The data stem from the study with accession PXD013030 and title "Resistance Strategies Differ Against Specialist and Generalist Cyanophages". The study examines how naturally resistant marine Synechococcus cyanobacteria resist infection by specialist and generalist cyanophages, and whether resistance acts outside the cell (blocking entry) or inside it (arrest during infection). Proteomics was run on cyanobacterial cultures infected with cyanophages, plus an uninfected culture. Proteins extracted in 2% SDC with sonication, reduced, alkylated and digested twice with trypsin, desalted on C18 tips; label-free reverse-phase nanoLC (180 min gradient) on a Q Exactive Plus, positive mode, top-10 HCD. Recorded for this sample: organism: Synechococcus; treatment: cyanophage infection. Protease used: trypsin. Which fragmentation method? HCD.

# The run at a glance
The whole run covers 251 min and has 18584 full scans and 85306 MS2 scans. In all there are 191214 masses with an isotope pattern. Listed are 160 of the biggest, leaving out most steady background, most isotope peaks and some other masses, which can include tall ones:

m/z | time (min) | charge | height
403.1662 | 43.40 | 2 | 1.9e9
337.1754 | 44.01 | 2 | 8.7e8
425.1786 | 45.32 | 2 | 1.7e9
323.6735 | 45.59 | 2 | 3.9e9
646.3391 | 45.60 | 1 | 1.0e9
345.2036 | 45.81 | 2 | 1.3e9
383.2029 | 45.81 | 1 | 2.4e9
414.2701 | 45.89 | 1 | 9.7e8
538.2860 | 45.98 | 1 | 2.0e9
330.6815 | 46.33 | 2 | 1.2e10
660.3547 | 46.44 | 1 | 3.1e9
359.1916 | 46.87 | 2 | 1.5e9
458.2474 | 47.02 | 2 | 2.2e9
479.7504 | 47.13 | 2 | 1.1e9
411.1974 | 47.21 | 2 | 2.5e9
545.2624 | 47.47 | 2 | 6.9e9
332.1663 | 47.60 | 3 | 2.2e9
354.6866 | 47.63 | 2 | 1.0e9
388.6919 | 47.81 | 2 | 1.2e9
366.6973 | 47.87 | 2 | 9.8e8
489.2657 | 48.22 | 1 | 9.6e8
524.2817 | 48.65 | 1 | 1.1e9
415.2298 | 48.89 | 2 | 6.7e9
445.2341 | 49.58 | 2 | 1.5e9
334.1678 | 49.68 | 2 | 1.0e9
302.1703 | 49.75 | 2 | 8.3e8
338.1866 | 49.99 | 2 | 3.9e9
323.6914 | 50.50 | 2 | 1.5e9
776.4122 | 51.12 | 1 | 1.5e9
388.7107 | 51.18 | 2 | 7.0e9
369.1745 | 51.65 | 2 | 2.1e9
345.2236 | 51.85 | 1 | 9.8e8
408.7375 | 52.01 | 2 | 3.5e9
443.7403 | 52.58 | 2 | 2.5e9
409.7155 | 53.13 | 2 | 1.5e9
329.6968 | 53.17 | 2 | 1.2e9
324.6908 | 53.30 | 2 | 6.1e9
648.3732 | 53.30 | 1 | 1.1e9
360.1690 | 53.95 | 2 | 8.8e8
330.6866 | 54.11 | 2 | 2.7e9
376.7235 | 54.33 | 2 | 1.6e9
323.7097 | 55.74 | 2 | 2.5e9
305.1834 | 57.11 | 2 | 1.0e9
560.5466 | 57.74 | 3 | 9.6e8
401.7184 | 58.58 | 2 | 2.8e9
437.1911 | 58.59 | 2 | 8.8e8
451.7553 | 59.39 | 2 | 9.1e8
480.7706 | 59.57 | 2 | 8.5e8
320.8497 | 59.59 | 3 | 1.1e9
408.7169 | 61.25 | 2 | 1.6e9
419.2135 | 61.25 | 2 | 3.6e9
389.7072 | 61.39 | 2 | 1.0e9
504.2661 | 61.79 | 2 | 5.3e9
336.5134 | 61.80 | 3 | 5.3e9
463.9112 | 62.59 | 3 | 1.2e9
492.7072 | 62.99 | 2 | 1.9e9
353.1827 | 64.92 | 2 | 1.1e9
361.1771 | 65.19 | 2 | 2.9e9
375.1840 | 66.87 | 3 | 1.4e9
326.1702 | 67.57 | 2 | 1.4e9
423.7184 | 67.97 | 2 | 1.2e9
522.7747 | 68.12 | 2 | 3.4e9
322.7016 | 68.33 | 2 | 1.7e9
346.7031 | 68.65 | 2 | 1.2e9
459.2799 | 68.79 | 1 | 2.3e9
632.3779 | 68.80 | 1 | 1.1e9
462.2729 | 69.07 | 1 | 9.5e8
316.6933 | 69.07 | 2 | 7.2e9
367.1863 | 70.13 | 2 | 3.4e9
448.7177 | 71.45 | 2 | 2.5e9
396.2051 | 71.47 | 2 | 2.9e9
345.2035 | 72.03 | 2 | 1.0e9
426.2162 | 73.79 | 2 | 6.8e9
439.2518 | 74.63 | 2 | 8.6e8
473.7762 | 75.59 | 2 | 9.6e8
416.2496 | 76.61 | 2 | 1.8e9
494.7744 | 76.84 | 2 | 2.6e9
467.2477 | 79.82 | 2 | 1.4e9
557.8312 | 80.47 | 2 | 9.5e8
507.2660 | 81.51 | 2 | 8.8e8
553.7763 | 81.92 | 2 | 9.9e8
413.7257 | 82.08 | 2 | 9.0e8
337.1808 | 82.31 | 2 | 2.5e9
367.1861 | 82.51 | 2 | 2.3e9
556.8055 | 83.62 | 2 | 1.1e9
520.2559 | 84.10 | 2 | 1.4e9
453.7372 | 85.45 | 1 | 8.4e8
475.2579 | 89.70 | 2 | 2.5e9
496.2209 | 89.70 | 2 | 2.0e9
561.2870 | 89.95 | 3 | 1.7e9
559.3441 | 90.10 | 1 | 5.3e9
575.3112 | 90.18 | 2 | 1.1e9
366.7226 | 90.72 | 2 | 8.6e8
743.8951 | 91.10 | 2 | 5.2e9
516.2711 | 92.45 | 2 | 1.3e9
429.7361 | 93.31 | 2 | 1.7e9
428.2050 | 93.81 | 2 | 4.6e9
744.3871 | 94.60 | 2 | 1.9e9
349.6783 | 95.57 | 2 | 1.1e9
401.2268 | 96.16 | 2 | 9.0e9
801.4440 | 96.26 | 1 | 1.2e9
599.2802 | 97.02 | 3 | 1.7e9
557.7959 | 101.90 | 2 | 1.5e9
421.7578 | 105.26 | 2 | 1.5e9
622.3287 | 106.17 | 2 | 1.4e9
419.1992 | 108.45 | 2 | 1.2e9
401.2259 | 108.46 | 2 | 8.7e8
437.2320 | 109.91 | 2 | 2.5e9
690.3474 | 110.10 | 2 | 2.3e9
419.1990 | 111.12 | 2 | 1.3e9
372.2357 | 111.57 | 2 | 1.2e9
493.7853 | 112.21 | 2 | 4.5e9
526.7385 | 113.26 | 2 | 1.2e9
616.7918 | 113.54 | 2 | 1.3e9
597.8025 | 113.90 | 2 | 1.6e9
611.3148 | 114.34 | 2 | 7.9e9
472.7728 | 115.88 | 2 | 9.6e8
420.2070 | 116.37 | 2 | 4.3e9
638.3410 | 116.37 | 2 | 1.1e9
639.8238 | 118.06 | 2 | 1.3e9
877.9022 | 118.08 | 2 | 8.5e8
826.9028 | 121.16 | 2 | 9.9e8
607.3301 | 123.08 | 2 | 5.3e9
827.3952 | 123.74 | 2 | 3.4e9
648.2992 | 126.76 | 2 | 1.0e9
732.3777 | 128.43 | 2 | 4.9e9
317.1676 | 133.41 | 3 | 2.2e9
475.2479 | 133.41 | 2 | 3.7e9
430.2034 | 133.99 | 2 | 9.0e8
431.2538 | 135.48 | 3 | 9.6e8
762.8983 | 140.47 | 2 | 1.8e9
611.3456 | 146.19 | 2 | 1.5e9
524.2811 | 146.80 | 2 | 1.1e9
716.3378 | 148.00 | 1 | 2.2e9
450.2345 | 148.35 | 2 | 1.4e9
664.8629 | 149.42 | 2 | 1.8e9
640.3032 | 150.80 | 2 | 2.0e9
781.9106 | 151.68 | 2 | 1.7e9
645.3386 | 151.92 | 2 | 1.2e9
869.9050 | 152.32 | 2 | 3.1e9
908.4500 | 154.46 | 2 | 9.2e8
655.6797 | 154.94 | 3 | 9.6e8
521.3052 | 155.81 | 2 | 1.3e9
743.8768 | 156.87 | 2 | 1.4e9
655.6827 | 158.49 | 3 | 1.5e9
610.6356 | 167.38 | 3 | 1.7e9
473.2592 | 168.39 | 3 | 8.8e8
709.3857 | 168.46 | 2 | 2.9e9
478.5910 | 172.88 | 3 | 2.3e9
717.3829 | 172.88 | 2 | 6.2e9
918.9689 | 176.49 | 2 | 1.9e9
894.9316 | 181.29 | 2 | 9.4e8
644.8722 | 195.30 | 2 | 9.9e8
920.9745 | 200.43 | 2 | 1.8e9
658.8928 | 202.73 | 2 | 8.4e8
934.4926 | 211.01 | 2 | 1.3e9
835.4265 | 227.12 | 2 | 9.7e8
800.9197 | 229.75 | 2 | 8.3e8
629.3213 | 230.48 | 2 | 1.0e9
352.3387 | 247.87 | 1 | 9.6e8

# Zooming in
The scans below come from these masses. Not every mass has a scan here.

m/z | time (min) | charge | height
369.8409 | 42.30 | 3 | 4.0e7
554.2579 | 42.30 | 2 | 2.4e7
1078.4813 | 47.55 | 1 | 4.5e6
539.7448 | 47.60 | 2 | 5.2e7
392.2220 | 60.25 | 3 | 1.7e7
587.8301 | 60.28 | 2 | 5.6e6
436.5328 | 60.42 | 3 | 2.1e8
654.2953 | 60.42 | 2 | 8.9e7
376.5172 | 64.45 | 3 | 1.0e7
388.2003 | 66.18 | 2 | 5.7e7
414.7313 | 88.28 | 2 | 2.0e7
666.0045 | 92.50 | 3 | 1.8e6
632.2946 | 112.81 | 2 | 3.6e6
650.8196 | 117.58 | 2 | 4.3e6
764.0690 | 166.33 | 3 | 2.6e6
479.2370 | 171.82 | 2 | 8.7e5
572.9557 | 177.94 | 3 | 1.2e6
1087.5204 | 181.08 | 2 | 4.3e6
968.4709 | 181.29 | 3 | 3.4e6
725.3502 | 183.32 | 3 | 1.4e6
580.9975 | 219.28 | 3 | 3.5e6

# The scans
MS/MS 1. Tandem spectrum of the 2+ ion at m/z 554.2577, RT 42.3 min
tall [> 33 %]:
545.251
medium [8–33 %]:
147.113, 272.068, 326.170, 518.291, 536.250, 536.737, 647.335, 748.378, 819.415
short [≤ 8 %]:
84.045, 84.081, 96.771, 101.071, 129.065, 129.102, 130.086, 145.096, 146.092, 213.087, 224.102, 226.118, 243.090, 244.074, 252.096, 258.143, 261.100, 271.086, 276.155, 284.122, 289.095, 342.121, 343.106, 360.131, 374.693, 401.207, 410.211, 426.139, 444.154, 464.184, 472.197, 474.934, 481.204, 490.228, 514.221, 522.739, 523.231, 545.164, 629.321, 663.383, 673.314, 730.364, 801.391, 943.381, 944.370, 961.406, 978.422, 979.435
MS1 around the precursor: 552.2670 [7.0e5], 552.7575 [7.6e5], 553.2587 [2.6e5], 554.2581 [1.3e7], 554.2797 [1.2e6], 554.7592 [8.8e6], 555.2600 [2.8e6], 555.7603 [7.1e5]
Peak labels:
  84.045 Imm-E-H2O
  84.081 Imm-K-NH3
  101.071 a1
  129.102 y1-H2O
  130.086 y1-NH3
  147.113 y1
  258.143 y2-H2O
  261.100 a2
  271.086 b2-H2O
  272.068 b2-NH3
  276.155 y2
  289.095 b2
  342.121 b3-H2O
  343.106 b3-NH3
  360.131 b3
  374.693 y6++
  401.207 y7-H2O++
  410.211 y7++
  444.154 b4-NH3
  472.197 b8-H2O++
  481.204 b8++
  490.228 y8++
  518.291 y4
  545.251 prec-H2O++
  629.321 y5-H2O
  647.335 y5
  730.364 y6-H2O
  748.378 y6
  819.415 y7
  943.381 b8-H2O
  944.370 b8-NH3
  961.406 b8
  979.435 y8
Peptide: QC(+57.02)ATEGK(+57.02)EK
ID confidence: 75%

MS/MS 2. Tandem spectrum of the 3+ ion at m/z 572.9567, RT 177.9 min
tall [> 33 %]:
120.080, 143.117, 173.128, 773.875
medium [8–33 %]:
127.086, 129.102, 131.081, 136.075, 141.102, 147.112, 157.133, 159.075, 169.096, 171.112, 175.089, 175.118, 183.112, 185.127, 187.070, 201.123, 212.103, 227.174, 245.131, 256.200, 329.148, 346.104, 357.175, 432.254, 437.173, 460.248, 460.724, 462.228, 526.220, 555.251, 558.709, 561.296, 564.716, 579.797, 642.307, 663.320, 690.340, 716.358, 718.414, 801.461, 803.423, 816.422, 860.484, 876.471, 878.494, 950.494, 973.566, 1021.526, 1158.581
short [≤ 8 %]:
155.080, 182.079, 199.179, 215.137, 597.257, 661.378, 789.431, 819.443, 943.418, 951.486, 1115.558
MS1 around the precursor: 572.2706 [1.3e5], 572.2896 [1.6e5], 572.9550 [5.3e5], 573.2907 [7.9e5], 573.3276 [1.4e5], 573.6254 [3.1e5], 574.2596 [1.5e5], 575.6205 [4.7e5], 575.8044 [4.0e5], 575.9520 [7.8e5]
Peak labels:
  120.080 Imm-F
  143.117 a2
  159.075 int(AD-CO)
  171.112 b2
  173.128 int(VT-CO)
  175.118 y1
  183.112 int(VT-H2O)
  187.070 int(AD)
  201.123 int(VT)
  462.228 y4
  561.296 y5
  579.797 y10++
  690.340 y6
  716.358 y13++
  773.875 y14++
  803.423 y7
  950.494 y8
  1021.526 y9
  1158.581 y10
Peptide: AVDSSVHAFLEVTADR
ID confidence: 99%

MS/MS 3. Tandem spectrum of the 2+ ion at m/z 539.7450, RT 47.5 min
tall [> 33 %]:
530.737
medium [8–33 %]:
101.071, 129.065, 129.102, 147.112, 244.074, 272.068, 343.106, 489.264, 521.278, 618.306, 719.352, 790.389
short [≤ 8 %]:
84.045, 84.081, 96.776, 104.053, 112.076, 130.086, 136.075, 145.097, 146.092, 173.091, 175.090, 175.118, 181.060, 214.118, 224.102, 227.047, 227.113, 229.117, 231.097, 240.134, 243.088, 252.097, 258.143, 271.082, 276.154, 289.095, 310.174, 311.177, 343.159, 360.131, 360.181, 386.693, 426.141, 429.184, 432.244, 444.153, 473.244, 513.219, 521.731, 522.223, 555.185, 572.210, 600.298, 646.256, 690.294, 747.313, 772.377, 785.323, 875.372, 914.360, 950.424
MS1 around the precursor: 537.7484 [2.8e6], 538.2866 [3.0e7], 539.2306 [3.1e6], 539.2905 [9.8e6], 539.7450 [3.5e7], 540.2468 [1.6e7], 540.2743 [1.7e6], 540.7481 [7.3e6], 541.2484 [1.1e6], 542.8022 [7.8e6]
Peak labels:
  84.045 Imm-E-H2O
  84.081 Imm-K-NH3
  101.071 a1
  129.102 y1-H2O
  130.086 y1-NH3
  145.097 int(AT-CO)
  147.112 y1
  173.091 int(AT)
  214.118 int(GK(+27.99))
  231.097 int(TE)
  258.143 y2-H2O
  271.082 b2-H2O
  272.068 b2-NH3
  276.154 y2
  289.095 b2
  343.106 b3-NH3
  343.159 int(EGK(+27.99))
  360.131 b3
  360.181 y6++
  386.693 y7-H2O++
  432.244 y3
  444.153 b4-NH3
  489.264 y4
  530.737 prec-H2O++
  572.210 b5-H2O
  600.298 y5-H2O
  618.306 y5
  719.352 y6
  772.377 y7-H2O
  785.323 b7-H2O
  790.389 y7
  914.360 b8-H2O
  950.424 y8
Peptide: QC(+57.02)ATEGK(+27.99)EK
ID confidence: 90%

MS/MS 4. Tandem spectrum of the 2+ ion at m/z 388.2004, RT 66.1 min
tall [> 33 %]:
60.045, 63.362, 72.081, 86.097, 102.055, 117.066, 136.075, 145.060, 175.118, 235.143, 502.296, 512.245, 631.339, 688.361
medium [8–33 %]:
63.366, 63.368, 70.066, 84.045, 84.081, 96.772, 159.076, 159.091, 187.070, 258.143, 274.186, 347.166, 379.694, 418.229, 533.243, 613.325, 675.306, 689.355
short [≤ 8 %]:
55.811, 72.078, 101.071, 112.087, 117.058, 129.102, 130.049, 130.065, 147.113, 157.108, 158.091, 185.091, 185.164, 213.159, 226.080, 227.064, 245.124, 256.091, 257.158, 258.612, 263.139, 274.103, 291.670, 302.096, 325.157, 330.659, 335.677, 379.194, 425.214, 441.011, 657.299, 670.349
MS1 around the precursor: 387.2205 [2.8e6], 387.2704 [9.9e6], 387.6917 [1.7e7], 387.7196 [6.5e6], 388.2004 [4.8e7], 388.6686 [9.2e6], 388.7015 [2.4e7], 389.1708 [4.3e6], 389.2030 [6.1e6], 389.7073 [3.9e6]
Peak labels:
  60.045 a1
  72.081 Imm-V
  84.045 Imm-E-H2O
  86.097 Imm-L/I
  102.055 Imm-E
  112.087 Imm-R-NH3
  117.066 a2
  145.060 b2
  157.108 y1-H2O
  158.091 y1-NH3
  159.076 int(GE-CO)
  175.118 y1
  185.164 int(LV-CO)
  187.070 int(GE)
  213.159 int(LV)
  256.091 b3-H2O
  257.158 y2-NH3
  274.103 b3
  274.186 y2
  302.096 int(GED)
  335.677 y6-H2O++
  379.194 prec-H2O++
  502.296 y4
  613.325 y5-H2O
  631.339 y5
  670.349 y6-H2O
  688.361 y6
Peptide: SGEDLVR
ID confidence: 80%

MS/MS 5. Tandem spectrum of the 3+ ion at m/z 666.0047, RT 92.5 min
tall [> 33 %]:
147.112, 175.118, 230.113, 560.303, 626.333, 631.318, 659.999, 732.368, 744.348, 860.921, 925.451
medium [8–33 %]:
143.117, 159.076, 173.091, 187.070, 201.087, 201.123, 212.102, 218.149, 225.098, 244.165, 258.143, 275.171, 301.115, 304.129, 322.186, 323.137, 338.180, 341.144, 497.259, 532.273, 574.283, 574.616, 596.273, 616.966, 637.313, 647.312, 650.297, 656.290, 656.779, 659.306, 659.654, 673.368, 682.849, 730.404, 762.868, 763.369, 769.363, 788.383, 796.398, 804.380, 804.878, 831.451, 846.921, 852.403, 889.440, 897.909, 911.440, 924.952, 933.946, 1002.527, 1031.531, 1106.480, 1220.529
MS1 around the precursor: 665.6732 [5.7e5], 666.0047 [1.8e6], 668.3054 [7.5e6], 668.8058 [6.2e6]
Peak labels:
  147.112 y1
  173.091 int(AE-CO)
  201.087 int(AE)
  258.143 y2-NH3
  275.171 y2
  341.144 int(PDGA)
  532.273 y5
  560.303 b9-NH3++
  626.333 b10++
  631.318 b5
  659.999 prec-NH3+++
  682.849 y12++
  732.368 b12++
  744.348 y7
  796.398 b14++
  852.403 b15-NH3++
  860.921 b15++
  911.440 y16-NH3++
  924.952 b16++
  925.451 b16++ iso1
Peptide: RYPVDVIHRDPDGAEQK isolated at M+1
ID confidence: 90%

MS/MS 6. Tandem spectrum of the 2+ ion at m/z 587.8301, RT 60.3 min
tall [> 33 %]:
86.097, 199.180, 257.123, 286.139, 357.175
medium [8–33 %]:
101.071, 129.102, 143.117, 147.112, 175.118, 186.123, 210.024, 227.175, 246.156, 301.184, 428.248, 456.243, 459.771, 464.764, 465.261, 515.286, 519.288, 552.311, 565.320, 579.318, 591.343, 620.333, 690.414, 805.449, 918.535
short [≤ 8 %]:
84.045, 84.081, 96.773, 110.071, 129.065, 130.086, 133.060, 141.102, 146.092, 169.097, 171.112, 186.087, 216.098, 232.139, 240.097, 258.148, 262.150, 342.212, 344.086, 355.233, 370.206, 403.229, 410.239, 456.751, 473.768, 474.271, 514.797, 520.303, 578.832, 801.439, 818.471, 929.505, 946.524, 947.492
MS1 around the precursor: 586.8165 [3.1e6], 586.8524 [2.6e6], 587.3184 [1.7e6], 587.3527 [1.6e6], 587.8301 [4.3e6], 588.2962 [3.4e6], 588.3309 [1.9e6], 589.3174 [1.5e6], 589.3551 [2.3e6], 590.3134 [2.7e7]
Peak labels:
  84.045 Imm-Q-NH3
  86.097 Imm-L/I
  101.071 a2
  129.065 b2
  175.118 y1
  240.097 b3-NH3
  257.123 b3
  262.150 y2
  342.212 a4
  370.206 b4
  403.229 y7++
  459.771 y8++
  514.797 y9-H2O++
  515.286 y9-NH3++
  519.288 y5
  552.311 y10++
  579.318 prec-NH3++
  620.333 y6
  805.449 y7
  918.535 y8
Peptide: AGQIK(+57.02)TGSLSR
ID confidence: 90%

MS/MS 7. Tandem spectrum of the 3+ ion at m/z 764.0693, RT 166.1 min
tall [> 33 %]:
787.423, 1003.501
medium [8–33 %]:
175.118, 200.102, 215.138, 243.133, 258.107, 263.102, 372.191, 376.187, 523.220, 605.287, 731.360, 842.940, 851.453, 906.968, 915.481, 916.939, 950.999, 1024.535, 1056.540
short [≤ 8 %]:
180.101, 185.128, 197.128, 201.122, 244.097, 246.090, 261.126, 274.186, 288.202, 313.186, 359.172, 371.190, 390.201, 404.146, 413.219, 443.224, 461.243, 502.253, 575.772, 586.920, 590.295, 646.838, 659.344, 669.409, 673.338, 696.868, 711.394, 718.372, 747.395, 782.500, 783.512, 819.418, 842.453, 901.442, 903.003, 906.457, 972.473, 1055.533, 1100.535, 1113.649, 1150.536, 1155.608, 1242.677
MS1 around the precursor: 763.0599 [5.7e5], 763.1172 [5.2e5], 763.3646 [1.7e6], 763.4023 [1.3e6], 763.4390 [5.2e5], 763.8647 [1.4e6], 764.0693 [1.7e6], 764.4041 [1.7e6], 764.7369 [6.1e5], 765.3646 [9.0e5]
Peak labels:
  175.118 y1
  215.138 a2
  243.133 b2
  372.191 b3-H2O
  390.201 b3
  443.224 b4-H2O
  461.243 b4
  590.295 y11++
  646.838 y12++
  787.423 y15++
  842.453 y16-H2O++
  842.940 y16-NH3++
  851.453 y16++
  906.968 y17-NH3++
  915.481 y17++
  950.999 y18++
  1024.535 y19++
Peptide: ELFAQQPALISPGGNAYTSR(+14.02)R
ID confidence: 35%

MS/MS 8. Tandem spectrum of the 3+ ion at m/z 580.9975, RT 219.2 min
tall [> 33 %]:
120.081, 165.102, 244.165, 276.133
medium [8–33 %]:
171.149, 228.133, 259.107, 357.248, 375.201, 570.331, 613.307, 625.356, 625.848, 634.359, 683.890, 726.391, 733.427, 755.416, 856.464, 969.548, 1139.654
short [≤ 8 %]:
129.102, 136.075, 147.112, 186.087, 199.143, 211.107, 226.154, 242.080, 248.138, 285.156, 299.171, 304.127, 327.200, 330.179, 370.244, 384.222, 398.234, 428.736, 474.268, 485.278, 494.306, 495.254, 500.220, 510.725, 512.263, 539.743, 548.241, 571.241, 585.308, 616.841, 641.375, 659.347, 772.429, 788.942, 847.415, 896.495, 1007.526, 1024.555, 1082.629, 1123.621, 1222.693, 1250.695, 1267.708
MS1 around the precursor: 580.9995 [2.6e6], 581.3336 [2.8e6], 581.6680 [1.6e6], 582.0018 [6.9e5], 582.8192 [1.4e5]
Peak labels:
  120.081 Imm-F
  129.102 y1-H2O
  147.112 y1
  171.149 int(VV-CO)
  186.087 int(QG)
  199.143 int(VV)
  226.154 y2-H2O
  228.133 int(QV)
  244.165 y2
  248.138 a2
  259.107 b2-NH3
  276.133 b2
  285.156 int(VQG)
  299.171 int(QGL)
  327.200 int(QVV)
  357.248 y3
  375.201 b3
  384.222 int(VVQG)
  428.736 y7++
  474.268 b4
  485.278 y8++
  494.306 y4
  500.220 int(TNFH)
  512.263 int(NFHL)
  570.331 y10++
  625.356 y11-H2O++
  625.848 y11-NH3++
  634.359 y11++
  641.375 y5
  659.347 b6
  683.890 y12++
  733.427 y13++
  755.416 y6
  772.429 b7
  856.464 y7
  969.548 y8
  1082.629 y9
  1139.654 y10
  1267.708 y11
Peptide: FQVVQGLLTNFHLPK
ID confidence: 99%

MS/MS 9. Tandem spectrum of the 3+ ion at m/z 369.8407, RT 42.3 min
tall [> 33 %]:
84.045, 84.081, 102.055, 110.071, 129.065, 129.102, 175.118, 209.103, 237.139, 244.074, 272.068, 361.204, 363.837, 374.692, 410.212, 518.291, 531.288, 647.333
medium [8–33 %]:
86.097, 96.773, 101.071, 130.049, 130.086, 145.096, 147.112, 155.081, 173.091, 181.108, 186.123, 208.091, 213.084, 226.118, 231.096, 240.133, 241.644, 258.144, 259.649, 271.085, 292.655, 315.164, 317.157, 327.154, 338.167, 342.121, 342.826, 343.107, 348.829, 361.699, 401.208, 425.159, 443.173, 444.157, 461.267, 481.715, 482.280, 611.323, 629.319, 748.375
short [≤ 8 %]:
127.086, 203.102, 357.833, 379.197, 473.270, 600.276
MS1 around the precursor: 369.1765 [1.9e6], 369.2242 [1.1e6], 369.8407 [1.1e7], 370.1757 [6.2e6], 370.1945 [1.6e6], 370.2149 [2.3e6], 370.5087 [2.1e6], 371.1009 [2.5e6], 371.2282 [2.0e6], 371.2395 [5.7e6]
Against scan 3, this peptide measures about 29.02 Da heavier. Recurring here: that scan's y1. Moved by the same mass, divided by the ion's charge: that scan's y3 to 461.267, y4 to 518.291, y5 to 647.333, y6 to 748.375, y6++ to 374.692.
Peak labels:
  84.045 Imm-E-H2O
  84.081 Imm-K-NH3
  101.071 a1
  102.055 Imm-E
  129.102 y1-H2O
  130.086 y1-NH3
  147.112 y1
  258.144 y2-H2O
  259.649 y4++
  271.085 b2-H2O
  272.068 b2-NH3
  315.164 y5-H2O++
  327.154 y8+++
  342.121 b3-H2O
  343.107 b3-NH3
  363.837 prec-H2O+++
  374.692 y6++
  401.208 y7-H2O++
  410.212 y7++
  443.173 b4-H2O
  444.157 b4-NH3
  461.267 y3
  481.715 y8-NH3++
  518.291 y4
  629.319 y5-H2O
  647.333 y5
  748.375 y6
Peptide: QC(+57.02)ATEGK(+57.02)EK
ID confidence: 60%
Also possible: QC(+57.02)ATEGKE(+57.02)K [15%]

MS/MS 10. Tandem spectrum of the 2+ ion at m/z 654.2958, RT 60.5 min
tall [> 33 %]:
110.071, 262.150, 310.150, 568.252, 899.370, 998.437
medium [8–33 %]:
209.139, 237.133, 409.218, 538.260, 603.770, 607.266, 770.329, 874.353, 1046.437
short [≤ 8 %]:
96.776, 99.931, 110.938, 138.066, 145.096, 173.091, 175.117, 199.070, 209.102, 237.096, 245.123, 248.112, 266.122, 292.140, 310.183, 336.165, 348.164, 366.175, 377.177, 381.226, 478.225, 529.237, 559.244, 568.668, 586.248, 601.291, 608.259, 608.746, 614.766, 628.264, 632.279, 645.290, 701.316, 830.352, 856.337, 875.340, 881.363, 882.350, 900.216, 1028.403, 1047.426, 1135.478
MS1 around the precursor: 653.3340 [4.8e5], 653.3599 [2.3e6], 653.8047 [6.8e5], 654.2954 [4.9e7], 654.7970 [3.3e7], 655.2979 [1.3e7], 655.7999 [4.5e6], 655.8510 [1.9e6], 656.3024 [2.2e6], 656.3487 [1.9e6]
Peak labels:
  110.071 Imm-H
  145.096 a2
  173.091 b2
  175.117 y1
  209.102 int(AH)
  209.139 int(HV-CO)
  237.133 int(HV)
  245.123 y2-NH3
  262.150 y2
  292.140 b3-H2O
  310.150 b3
  348.164 int(HVE-H2O)
  366.175 int(HVE)
  377.177 y3
  381.226 a4
  409.218 b4
  478.225 y4
  529.237 int(HVEY)
  538.260 b5
  559.244 y9-H2O++
  568.252 y9++
  603.770 y10++
  607.266 y5
  645.290 prec-H2O++
  701.316 b6
  770.329 y6
  881.363 y7-H2O
  882.350 y7-NH3
  899.370 y7
  998.437 y8
  1046.437 b9
Peptide: TAHVEYETDSR
ID confidence: 99%

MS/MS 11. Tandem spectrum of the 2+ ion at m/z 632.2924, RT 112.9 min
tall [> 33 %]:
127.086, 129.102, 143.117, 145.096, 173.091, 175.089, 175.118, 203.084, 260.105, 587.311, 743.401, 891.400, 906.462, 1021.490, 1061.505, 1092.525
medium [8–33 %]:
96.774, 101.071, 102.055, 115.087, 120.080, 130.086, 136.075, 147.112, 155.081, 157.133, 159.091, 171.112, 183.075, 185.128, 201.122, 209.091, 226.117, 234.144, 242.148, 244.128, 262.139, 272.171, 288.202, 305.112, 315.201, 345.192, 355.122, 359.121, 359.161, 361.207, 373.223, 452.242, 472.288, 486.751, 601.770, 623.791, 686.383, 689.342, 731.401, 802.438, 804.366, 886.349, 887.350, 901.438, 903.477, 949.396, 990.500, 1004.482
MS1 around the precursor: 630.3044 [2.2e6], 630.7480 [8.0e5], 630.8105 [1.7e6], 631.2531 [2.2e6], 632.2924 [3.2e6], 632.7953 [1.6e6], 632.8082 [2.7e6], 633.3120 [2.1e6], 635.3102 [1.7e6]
Peak labels:
  129.102 y1-H2O
  130.086 y1-NH3
  147.112 y1
  175.089 a2
  203.084 b2
  244.128 y2-H2O
  260.105 b3
  262.139 y2
  361.207 y3
  689.342 y6
  804.366 y7
  886.349 b9-NH3
  891.400 y8
  1004.482 y9
  1061.505 y10
Peptide: AMGLSDNDVVDK
ID confidence: 90%

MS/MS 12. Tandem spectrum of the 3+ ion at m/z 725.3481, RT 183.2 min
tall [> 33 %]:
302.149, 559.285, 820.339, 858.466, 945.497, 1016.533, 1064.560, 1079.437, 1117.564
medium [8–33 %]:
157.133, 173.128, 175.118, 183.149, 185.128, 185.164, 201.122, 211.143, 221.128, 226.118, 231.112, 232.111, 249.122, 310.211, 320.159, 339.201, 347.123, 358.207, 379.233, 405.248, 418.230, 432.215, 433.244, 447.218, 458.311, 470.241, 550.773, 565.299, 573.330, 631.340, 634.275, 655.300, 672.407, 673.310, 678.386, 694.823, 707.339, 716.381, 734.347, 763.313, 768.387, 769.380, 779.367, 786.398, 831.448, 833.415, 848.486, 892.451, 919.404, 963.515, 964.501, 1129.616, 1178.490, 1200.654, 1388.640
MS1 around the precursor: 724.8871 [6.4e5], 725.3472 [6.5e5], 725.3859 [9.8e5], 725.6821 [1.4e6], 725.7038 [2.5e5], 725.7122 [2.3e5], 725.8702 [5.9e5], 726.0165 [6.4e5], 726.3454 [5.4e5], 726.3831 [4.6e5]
Peak labels:
  175.118 y1
  310.211 int(PIV)
  432.215 y3
  470.241 int(PIVC(+57.02))
  634.275 y5
  655.300 b7-H2O
  673.310 b7
  694.823 y12++
  763.313 y6
  768.387 b8-H2O
  786.398 b8
  820.339 y7
  919.404 y8
  1079.437 y9
  1388.640 y12
Peptide: SAQTN(+0.98)GLIPIVC(+57.02)VGESDEQR
ID confidence: 90%

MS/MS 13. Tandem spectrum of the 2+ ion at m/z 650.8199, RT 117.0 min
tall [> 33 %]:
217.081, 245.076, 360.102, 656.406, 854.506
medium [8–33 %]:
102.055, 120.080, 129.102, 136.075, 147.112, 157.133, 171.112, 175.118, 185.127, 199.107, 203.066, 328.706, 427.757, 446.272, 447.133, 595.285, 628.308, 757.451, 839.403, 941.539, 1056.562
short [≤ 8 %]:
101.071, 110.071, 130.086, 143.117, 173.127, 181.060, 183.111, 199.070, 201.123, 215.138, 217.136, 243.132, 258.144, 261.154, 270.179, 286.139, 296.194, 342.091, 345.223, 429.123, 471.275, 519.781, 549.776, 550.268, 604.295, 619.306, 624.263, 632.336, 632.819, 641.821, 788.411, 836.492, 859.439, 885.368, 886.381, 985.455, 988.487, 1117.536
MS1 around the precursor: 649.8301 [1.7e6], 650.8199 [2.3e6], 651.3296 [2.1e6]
Peak labels:
  102.055 Imm-E
  143.117 int(AV-CO)
  171.112 int(AV)
  175.118 y1
  199.107 int(PT)
  203.066 int(DS)
  215.138 int(LT)
  217.081 a2
  245.076 b2
  286.139 int(SPT)
  328.706 y6++
  342.091 b3-H2O
  345.223 y3
  360.102 b3
  427.757 y8++
  429.123 b4-H2O
  446.272 y4
  447.133 b4
  471.275 y9++
  519.781 y10-H2O++
  641.821 prec-H2O++
  656.406 y6
  757.451 y7
  836.492 y8-H2O
  854.506 y8
  941.539 y9
  1056.562 y10
Peptide: DEDSPTPLTAVR
ID confidence: 99%

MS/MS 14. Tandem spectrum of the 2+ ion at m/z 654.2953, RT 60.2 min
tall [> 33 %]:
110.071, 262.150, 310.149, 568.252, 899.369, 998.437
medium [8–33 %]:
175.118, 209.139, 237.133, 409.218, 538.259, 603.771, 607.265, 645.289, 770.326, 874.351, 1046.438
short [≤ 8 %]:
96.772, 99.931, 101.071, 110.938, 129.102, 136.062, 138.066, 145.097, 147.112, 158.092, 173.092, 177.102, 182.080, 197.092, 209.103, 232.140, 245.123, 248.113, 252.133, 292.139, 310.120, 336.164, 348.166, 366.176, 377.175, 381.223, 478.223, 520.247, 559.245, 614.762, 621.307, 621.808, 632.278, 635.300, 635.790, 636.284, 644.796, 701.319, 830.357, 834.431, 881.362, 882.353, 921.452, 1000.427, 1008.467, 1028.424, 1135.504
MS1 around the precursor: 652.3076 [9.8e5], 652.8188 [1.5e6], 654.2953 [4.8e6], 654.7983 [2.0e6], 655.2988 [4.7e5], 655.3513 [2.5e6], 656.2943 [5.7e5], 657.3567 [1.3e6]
The same precursor as scan 10 and at about the same time. The peaks in common include scan 10's y3, y4, y5, y6, y7, y8, y9++ and y10++.
Peak labels:
  110.071 Imm-H
  145.097 a2
  158.092 y1-NH3
  173.092 b2
  175.118 y1
  209.103 int(AH)
  209.139 int(HV-CO)
  237.133 int(HV)
  245.123 y2-NH3
  262.150 y2
  292.139 b3-H2O
  310.149 b3
  348.166 int(HVE-H2O)
  366.176 int(HVE)
  377.175 y3
  381.223 a4
  409.218 b4
  478.223 y4
  520.247 b5-H2O
  538.259 b5
  559.245 y9-H2O++
  568.252 y9++
  603.771 y10++
  607.265 y5
  645.289 prec-H2O++
  701.319 b6
  770.326 y6
  830.357 b7
  881.362 y7-H2O
  899.369 y7
  998.437 y8
  1028.424 b9-H2O
  1046.438 b9
  1135.504 y9
Peptide: TAHVEYETDSR
ID confidence: 99%

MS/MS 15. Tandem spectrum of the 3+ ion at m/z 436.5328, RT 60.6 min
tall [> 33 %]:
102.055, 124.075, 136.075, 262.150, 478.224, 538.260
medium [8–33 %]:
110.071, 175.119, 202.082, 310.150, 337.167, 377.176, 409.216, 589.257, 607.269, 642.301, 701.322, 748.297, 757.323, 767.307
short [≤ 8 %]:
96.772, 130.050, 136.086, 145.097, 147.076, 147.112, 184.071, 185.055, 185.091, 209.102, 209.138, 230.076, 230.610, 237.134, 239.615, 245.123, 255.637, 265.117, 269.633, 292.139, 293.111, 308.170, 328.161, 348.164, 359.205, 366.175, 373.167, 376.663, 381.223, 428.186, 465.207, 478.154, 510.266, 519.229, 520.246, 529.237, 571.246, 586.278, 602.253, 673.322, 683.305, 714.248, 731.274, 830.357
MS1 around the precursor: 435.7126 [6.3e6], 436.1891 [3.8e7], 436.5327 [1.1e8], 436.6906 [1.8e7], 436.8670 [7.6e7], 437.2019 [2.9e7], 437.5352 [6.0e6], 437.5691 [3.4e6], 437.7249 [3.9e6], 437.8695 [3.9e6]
The same neutral mass as scan 10, at another charge and at about the same time. The peaks in common include scan 10's b4, b5, b6, y1, y2, y3, y4 and y5.
Peak labels:
  102.055 Imm-E
  110.071 Imm-H
  136.075 Imm-Y
  145.097 a2
  175.119 y1
  209.102 int(AH)
  209.138 int(HV-CO)
  230.610 y4-H2O++
  237.134 int(HV)
  239.615 y4++
  245.123 y2-NH3
  262.150 y2
  265.117 int(EY-CO)
  269.633 b5++
  292.139 b3-H2O
  293.111 int(EY)
  308.170 int(AHV)
  310.150 b3
  348.164 int(HVE-H2O)
  366.175 int(HVE)
  376.663 y6-H2O++
  377.176 y3
  381.223 a4
  409.216 b4
  478.224 y4
  510.266 a5
  520.246 b5-H2O
  529.237 int(HVEY)
  538.260 b5
  589.257 y5-H2O
  607.269 y5
  673.322 a6
  683.305 b6-H2O
  701.322 b6
  830.357 b7
Peptide: TAHVEYETDSR
ID confidence: 99%

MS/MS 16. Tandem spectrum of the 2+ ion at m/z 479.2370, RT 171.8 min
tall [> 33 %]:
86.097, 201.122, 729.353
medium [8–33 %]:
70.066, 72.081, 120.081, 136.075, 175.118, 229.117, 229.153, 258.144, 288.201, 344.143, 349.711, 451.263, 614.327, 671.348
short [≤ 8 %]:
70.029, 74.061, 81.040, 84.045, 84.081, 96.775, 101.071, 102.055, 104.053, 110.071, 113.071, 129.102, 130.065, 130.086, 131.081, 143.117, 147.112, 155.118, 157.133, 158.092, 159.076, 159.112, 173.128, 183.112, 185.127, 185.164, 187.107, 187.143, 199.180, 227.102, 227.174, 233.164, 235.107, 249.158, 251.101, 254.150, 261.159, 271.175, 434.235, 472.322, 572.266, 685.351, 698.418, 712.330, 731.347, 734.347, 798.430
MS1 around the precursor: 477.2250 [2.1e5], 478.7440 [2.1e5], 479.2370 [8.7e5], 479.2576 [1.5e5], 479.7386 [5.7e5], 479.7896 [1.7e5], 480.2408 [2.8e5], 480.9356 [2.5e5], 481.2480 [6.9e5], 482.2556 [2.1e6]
Peak labels:
  86.097 Imm-L/I
  136.075 Imm-Y
  158.092 y1-NH3
  175.118 y1
  201.122 a2
  229.117 b2
  271.175 y2-NH3
  288.201 y2
  344.143 b3
  434.235 y3-NH3
  451.263 y3
  614.327 y4
  712.330 y5-NH3
  729.353 y5
Peptide: DLDYYLR
ID confidence: 99%

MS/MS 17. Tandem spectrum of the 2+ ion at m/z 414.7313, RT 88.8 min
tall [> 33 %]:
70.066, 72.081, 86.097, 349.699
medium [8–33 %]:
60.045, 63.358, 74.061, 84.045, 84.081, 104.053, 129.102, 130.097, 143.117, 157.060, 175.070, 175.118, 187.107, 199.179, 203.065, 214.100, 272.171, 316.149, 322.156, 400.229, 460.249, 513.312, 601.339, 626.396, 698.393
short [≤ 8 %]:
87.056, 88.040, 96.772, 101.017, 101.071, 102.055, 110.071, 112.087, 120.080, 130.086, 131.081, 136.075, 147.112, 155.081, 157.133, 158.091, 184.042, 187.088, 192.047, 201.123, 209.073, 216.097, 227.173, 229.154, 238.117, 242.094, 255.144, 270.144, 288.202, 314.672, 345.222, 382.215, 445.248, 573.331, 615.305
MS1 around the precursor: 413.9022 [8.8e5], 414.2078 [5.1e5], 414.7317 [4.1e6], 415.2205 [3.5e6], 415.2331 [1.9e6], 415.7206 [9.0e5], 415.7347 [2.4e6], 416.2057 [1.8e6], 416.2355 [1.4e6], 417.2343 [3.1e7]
Peak labels:
  60.045 a1
  70.066 Imm-P
  84.045 Imm-Q-NH3
  86.097 Imm-L/I
  88.040 Imm-D
  101.071 Imm-Q
  112.087 Imm-R-NH3
  158.091 y1-NH3
  175.070 a2
  175.118 y1
  199.179 int(LL-CO)
  203.065 b2
  227.173 int(LL)
  255.144 y2-NH3
  272.171 y2
  316.149 b3
  382.215 y3-H2O
  400.229 y3
  513.312 y4
  626.396 y5
Peptide: SDLLQPR
ID confidence: 99%

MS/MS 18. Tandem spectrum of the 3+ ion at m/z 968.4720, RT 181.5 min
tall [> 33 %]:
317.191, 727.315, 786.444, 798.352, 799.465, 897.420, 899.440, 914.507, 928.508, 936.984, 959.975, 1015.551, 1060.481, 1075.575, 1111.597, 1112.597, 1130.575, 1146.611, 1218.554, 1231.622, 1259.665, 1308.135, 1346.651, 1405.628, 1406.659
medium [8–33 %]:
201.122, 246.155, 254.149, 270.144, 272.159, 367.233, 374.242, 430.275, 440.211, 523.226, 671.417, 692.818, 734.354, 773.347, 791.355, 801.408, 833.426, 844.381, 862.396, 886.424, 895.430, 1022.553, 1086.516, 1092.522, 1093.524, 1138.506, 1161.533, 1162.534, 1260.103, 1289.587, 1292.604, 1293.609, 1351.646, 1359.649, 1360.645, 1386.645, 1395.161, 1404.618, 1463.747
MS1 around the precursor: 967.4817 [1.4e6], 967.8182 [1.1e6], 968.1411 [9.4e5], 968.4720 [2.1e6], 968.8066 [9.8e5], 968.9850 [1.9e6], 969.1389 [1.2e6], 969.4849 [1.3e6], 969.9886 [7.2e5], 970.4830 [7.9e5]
Peak labels: no assignments
Peptide: none found

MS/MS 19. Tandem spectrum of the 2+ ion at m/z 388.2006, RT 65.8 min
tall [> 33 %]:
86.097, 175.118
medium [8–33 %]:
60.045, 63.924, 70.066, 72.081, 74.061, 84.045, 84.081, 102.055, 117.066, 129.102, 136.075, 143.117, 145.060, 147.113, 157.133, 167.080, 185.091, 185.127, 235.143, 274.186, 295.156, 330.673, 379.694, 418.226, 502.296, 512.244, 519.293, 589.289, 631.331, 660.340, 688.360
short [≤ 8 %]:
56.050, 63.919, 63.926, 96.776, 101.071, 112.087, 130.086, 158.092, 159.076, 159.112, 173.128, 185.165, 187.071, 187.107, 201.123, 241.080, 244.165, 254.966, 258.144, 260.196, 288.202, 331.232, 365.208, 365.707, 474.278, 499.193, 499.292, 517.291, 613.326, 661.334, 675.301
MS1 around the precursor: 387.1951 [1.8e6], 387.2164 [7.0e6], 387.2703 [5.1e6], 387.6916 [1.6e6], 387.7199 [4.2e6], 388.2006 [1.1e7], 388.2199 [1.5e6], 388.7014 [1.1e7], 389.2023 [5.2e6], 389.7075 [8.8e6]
Peak labels:
  60.045 a1
  72.081 Imm-V
  84.045 Imm-E-H2O
  86.097 Imm-L/I
  102.055 Imm-E
  112.087 Imm-R-NH3
  117.066 a2
  145.060 b2
  158.092 y1-NH3
  159.076 int(GE-CO)
  175.118 y1
  187.071 int(GE)
  274.186 y2
  502.296 y4
  613.326 y5-H2O
  688.360 y6
Peptide: SGEDLVR
ID confidence: 75%

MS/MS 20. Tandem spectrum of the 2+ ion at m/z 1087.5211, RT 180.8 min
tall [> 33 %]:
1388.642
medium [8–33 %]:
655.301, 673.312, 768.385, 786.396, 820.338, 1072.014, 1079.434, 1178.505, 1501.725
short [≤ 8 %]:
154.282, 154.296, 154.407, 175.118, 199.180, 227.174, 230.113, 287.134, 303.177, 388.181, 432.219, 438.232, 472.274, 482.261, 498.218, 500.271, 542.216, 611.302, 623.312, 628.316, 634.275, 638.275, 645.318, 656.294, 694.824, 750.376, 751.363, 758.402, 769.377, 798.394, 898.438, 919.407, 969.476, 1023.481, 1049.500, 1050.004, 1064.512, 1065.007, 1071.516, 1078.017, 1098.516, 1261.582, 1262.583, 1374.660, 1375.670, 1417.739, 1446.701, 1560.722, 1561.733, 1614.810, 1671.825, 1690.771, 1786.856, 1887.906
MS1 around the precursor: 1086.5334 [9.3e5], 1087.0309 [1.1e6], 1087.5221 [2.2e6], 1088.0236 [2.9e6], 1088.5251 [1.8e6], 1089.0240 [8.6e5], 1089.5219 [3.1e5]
The same neutral mass as scan 12, in a different charge state, but 2 min earlier. The peaks in common include scan 12's y1, y3, y5, y7, y8, y9, y12 and y12++.
Peak labels:
  175.118 y1
  199.180 int(LI-CO)
  227.174 int(LI)
  230.113 int(QT)
  287.134 b3
  303.177 y2
  388.181 b4
  432.219 y3
  542.216 b6-H2O
  634.275 y5
  645.318 a7
  655.301 b7-H2O
  673.312 b7
  694.824 y12++
  751.363 y13++
  758.402 a8
  768.385 b8-H2O
  786.396 b8
  820.338 y7
  919.407 y8
  1079.434 y9
  1178.505 y10
  1388.642 y12
  1501.725 y13
  1614.810 y14
  1671.825 y15
  1786.856 y16
  1887.906 y17
Peptide: SAQTN(+0.98)GLIPIVC(+57.02)VGESDEQR
ID confidence: 99%

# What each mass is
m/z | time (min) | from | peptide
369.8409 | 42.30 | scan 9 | QC(+57.02)ATEGK(+57.02)EK (uncertain)
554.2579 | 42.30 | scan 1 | QC(+57.02)ATEGK(+57.02)EK (uncertain)
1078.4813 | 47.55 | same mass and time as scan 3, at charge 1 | QC(+57.02)ATEGK(+27.99)EK
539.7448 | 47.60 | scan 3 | QC(+57.02)ATEGK(+27.99)EK
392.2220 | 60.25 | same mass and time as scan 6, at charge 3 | AGQIK(+57.02)TGSLSR
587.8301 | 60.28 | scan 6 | AGQIK(+57.02)TGSLSR
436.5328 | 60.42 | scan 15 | TAHVEYETDSR
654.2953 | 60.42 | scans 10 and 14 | TAHVEYETDSR
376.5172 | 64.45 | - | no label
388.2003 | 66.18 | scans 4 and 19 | SGEDLVR (uncertain)
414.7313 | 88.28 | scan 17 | SDLLQPR
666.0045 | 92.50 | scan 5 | RYPVDVIHRDPDGAEQK isolated at M+1
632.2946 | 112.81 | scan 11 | AMGLSDNDVVDK
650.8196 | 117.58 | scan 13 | DEDSPTPLTAVR
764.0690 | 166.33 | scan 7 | ELFAQQPALISPGGNAYTSR(+14.02)R (only a guess)
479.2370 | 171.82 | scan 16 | DLDYYLR
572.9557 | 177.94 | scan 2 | AVDSSVHAFLEVTADR
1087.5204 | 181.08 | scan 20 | SAQTN(+0.98)GLIPIVC(+57.02)VGESDEQR
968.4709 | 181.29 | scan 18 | no label
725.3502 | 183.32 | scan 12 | SAQTN(+0.98)GLIPIVC(+57.02)VGESDEQR
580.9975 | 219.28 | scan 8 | FQVVQGLLTNFHLPK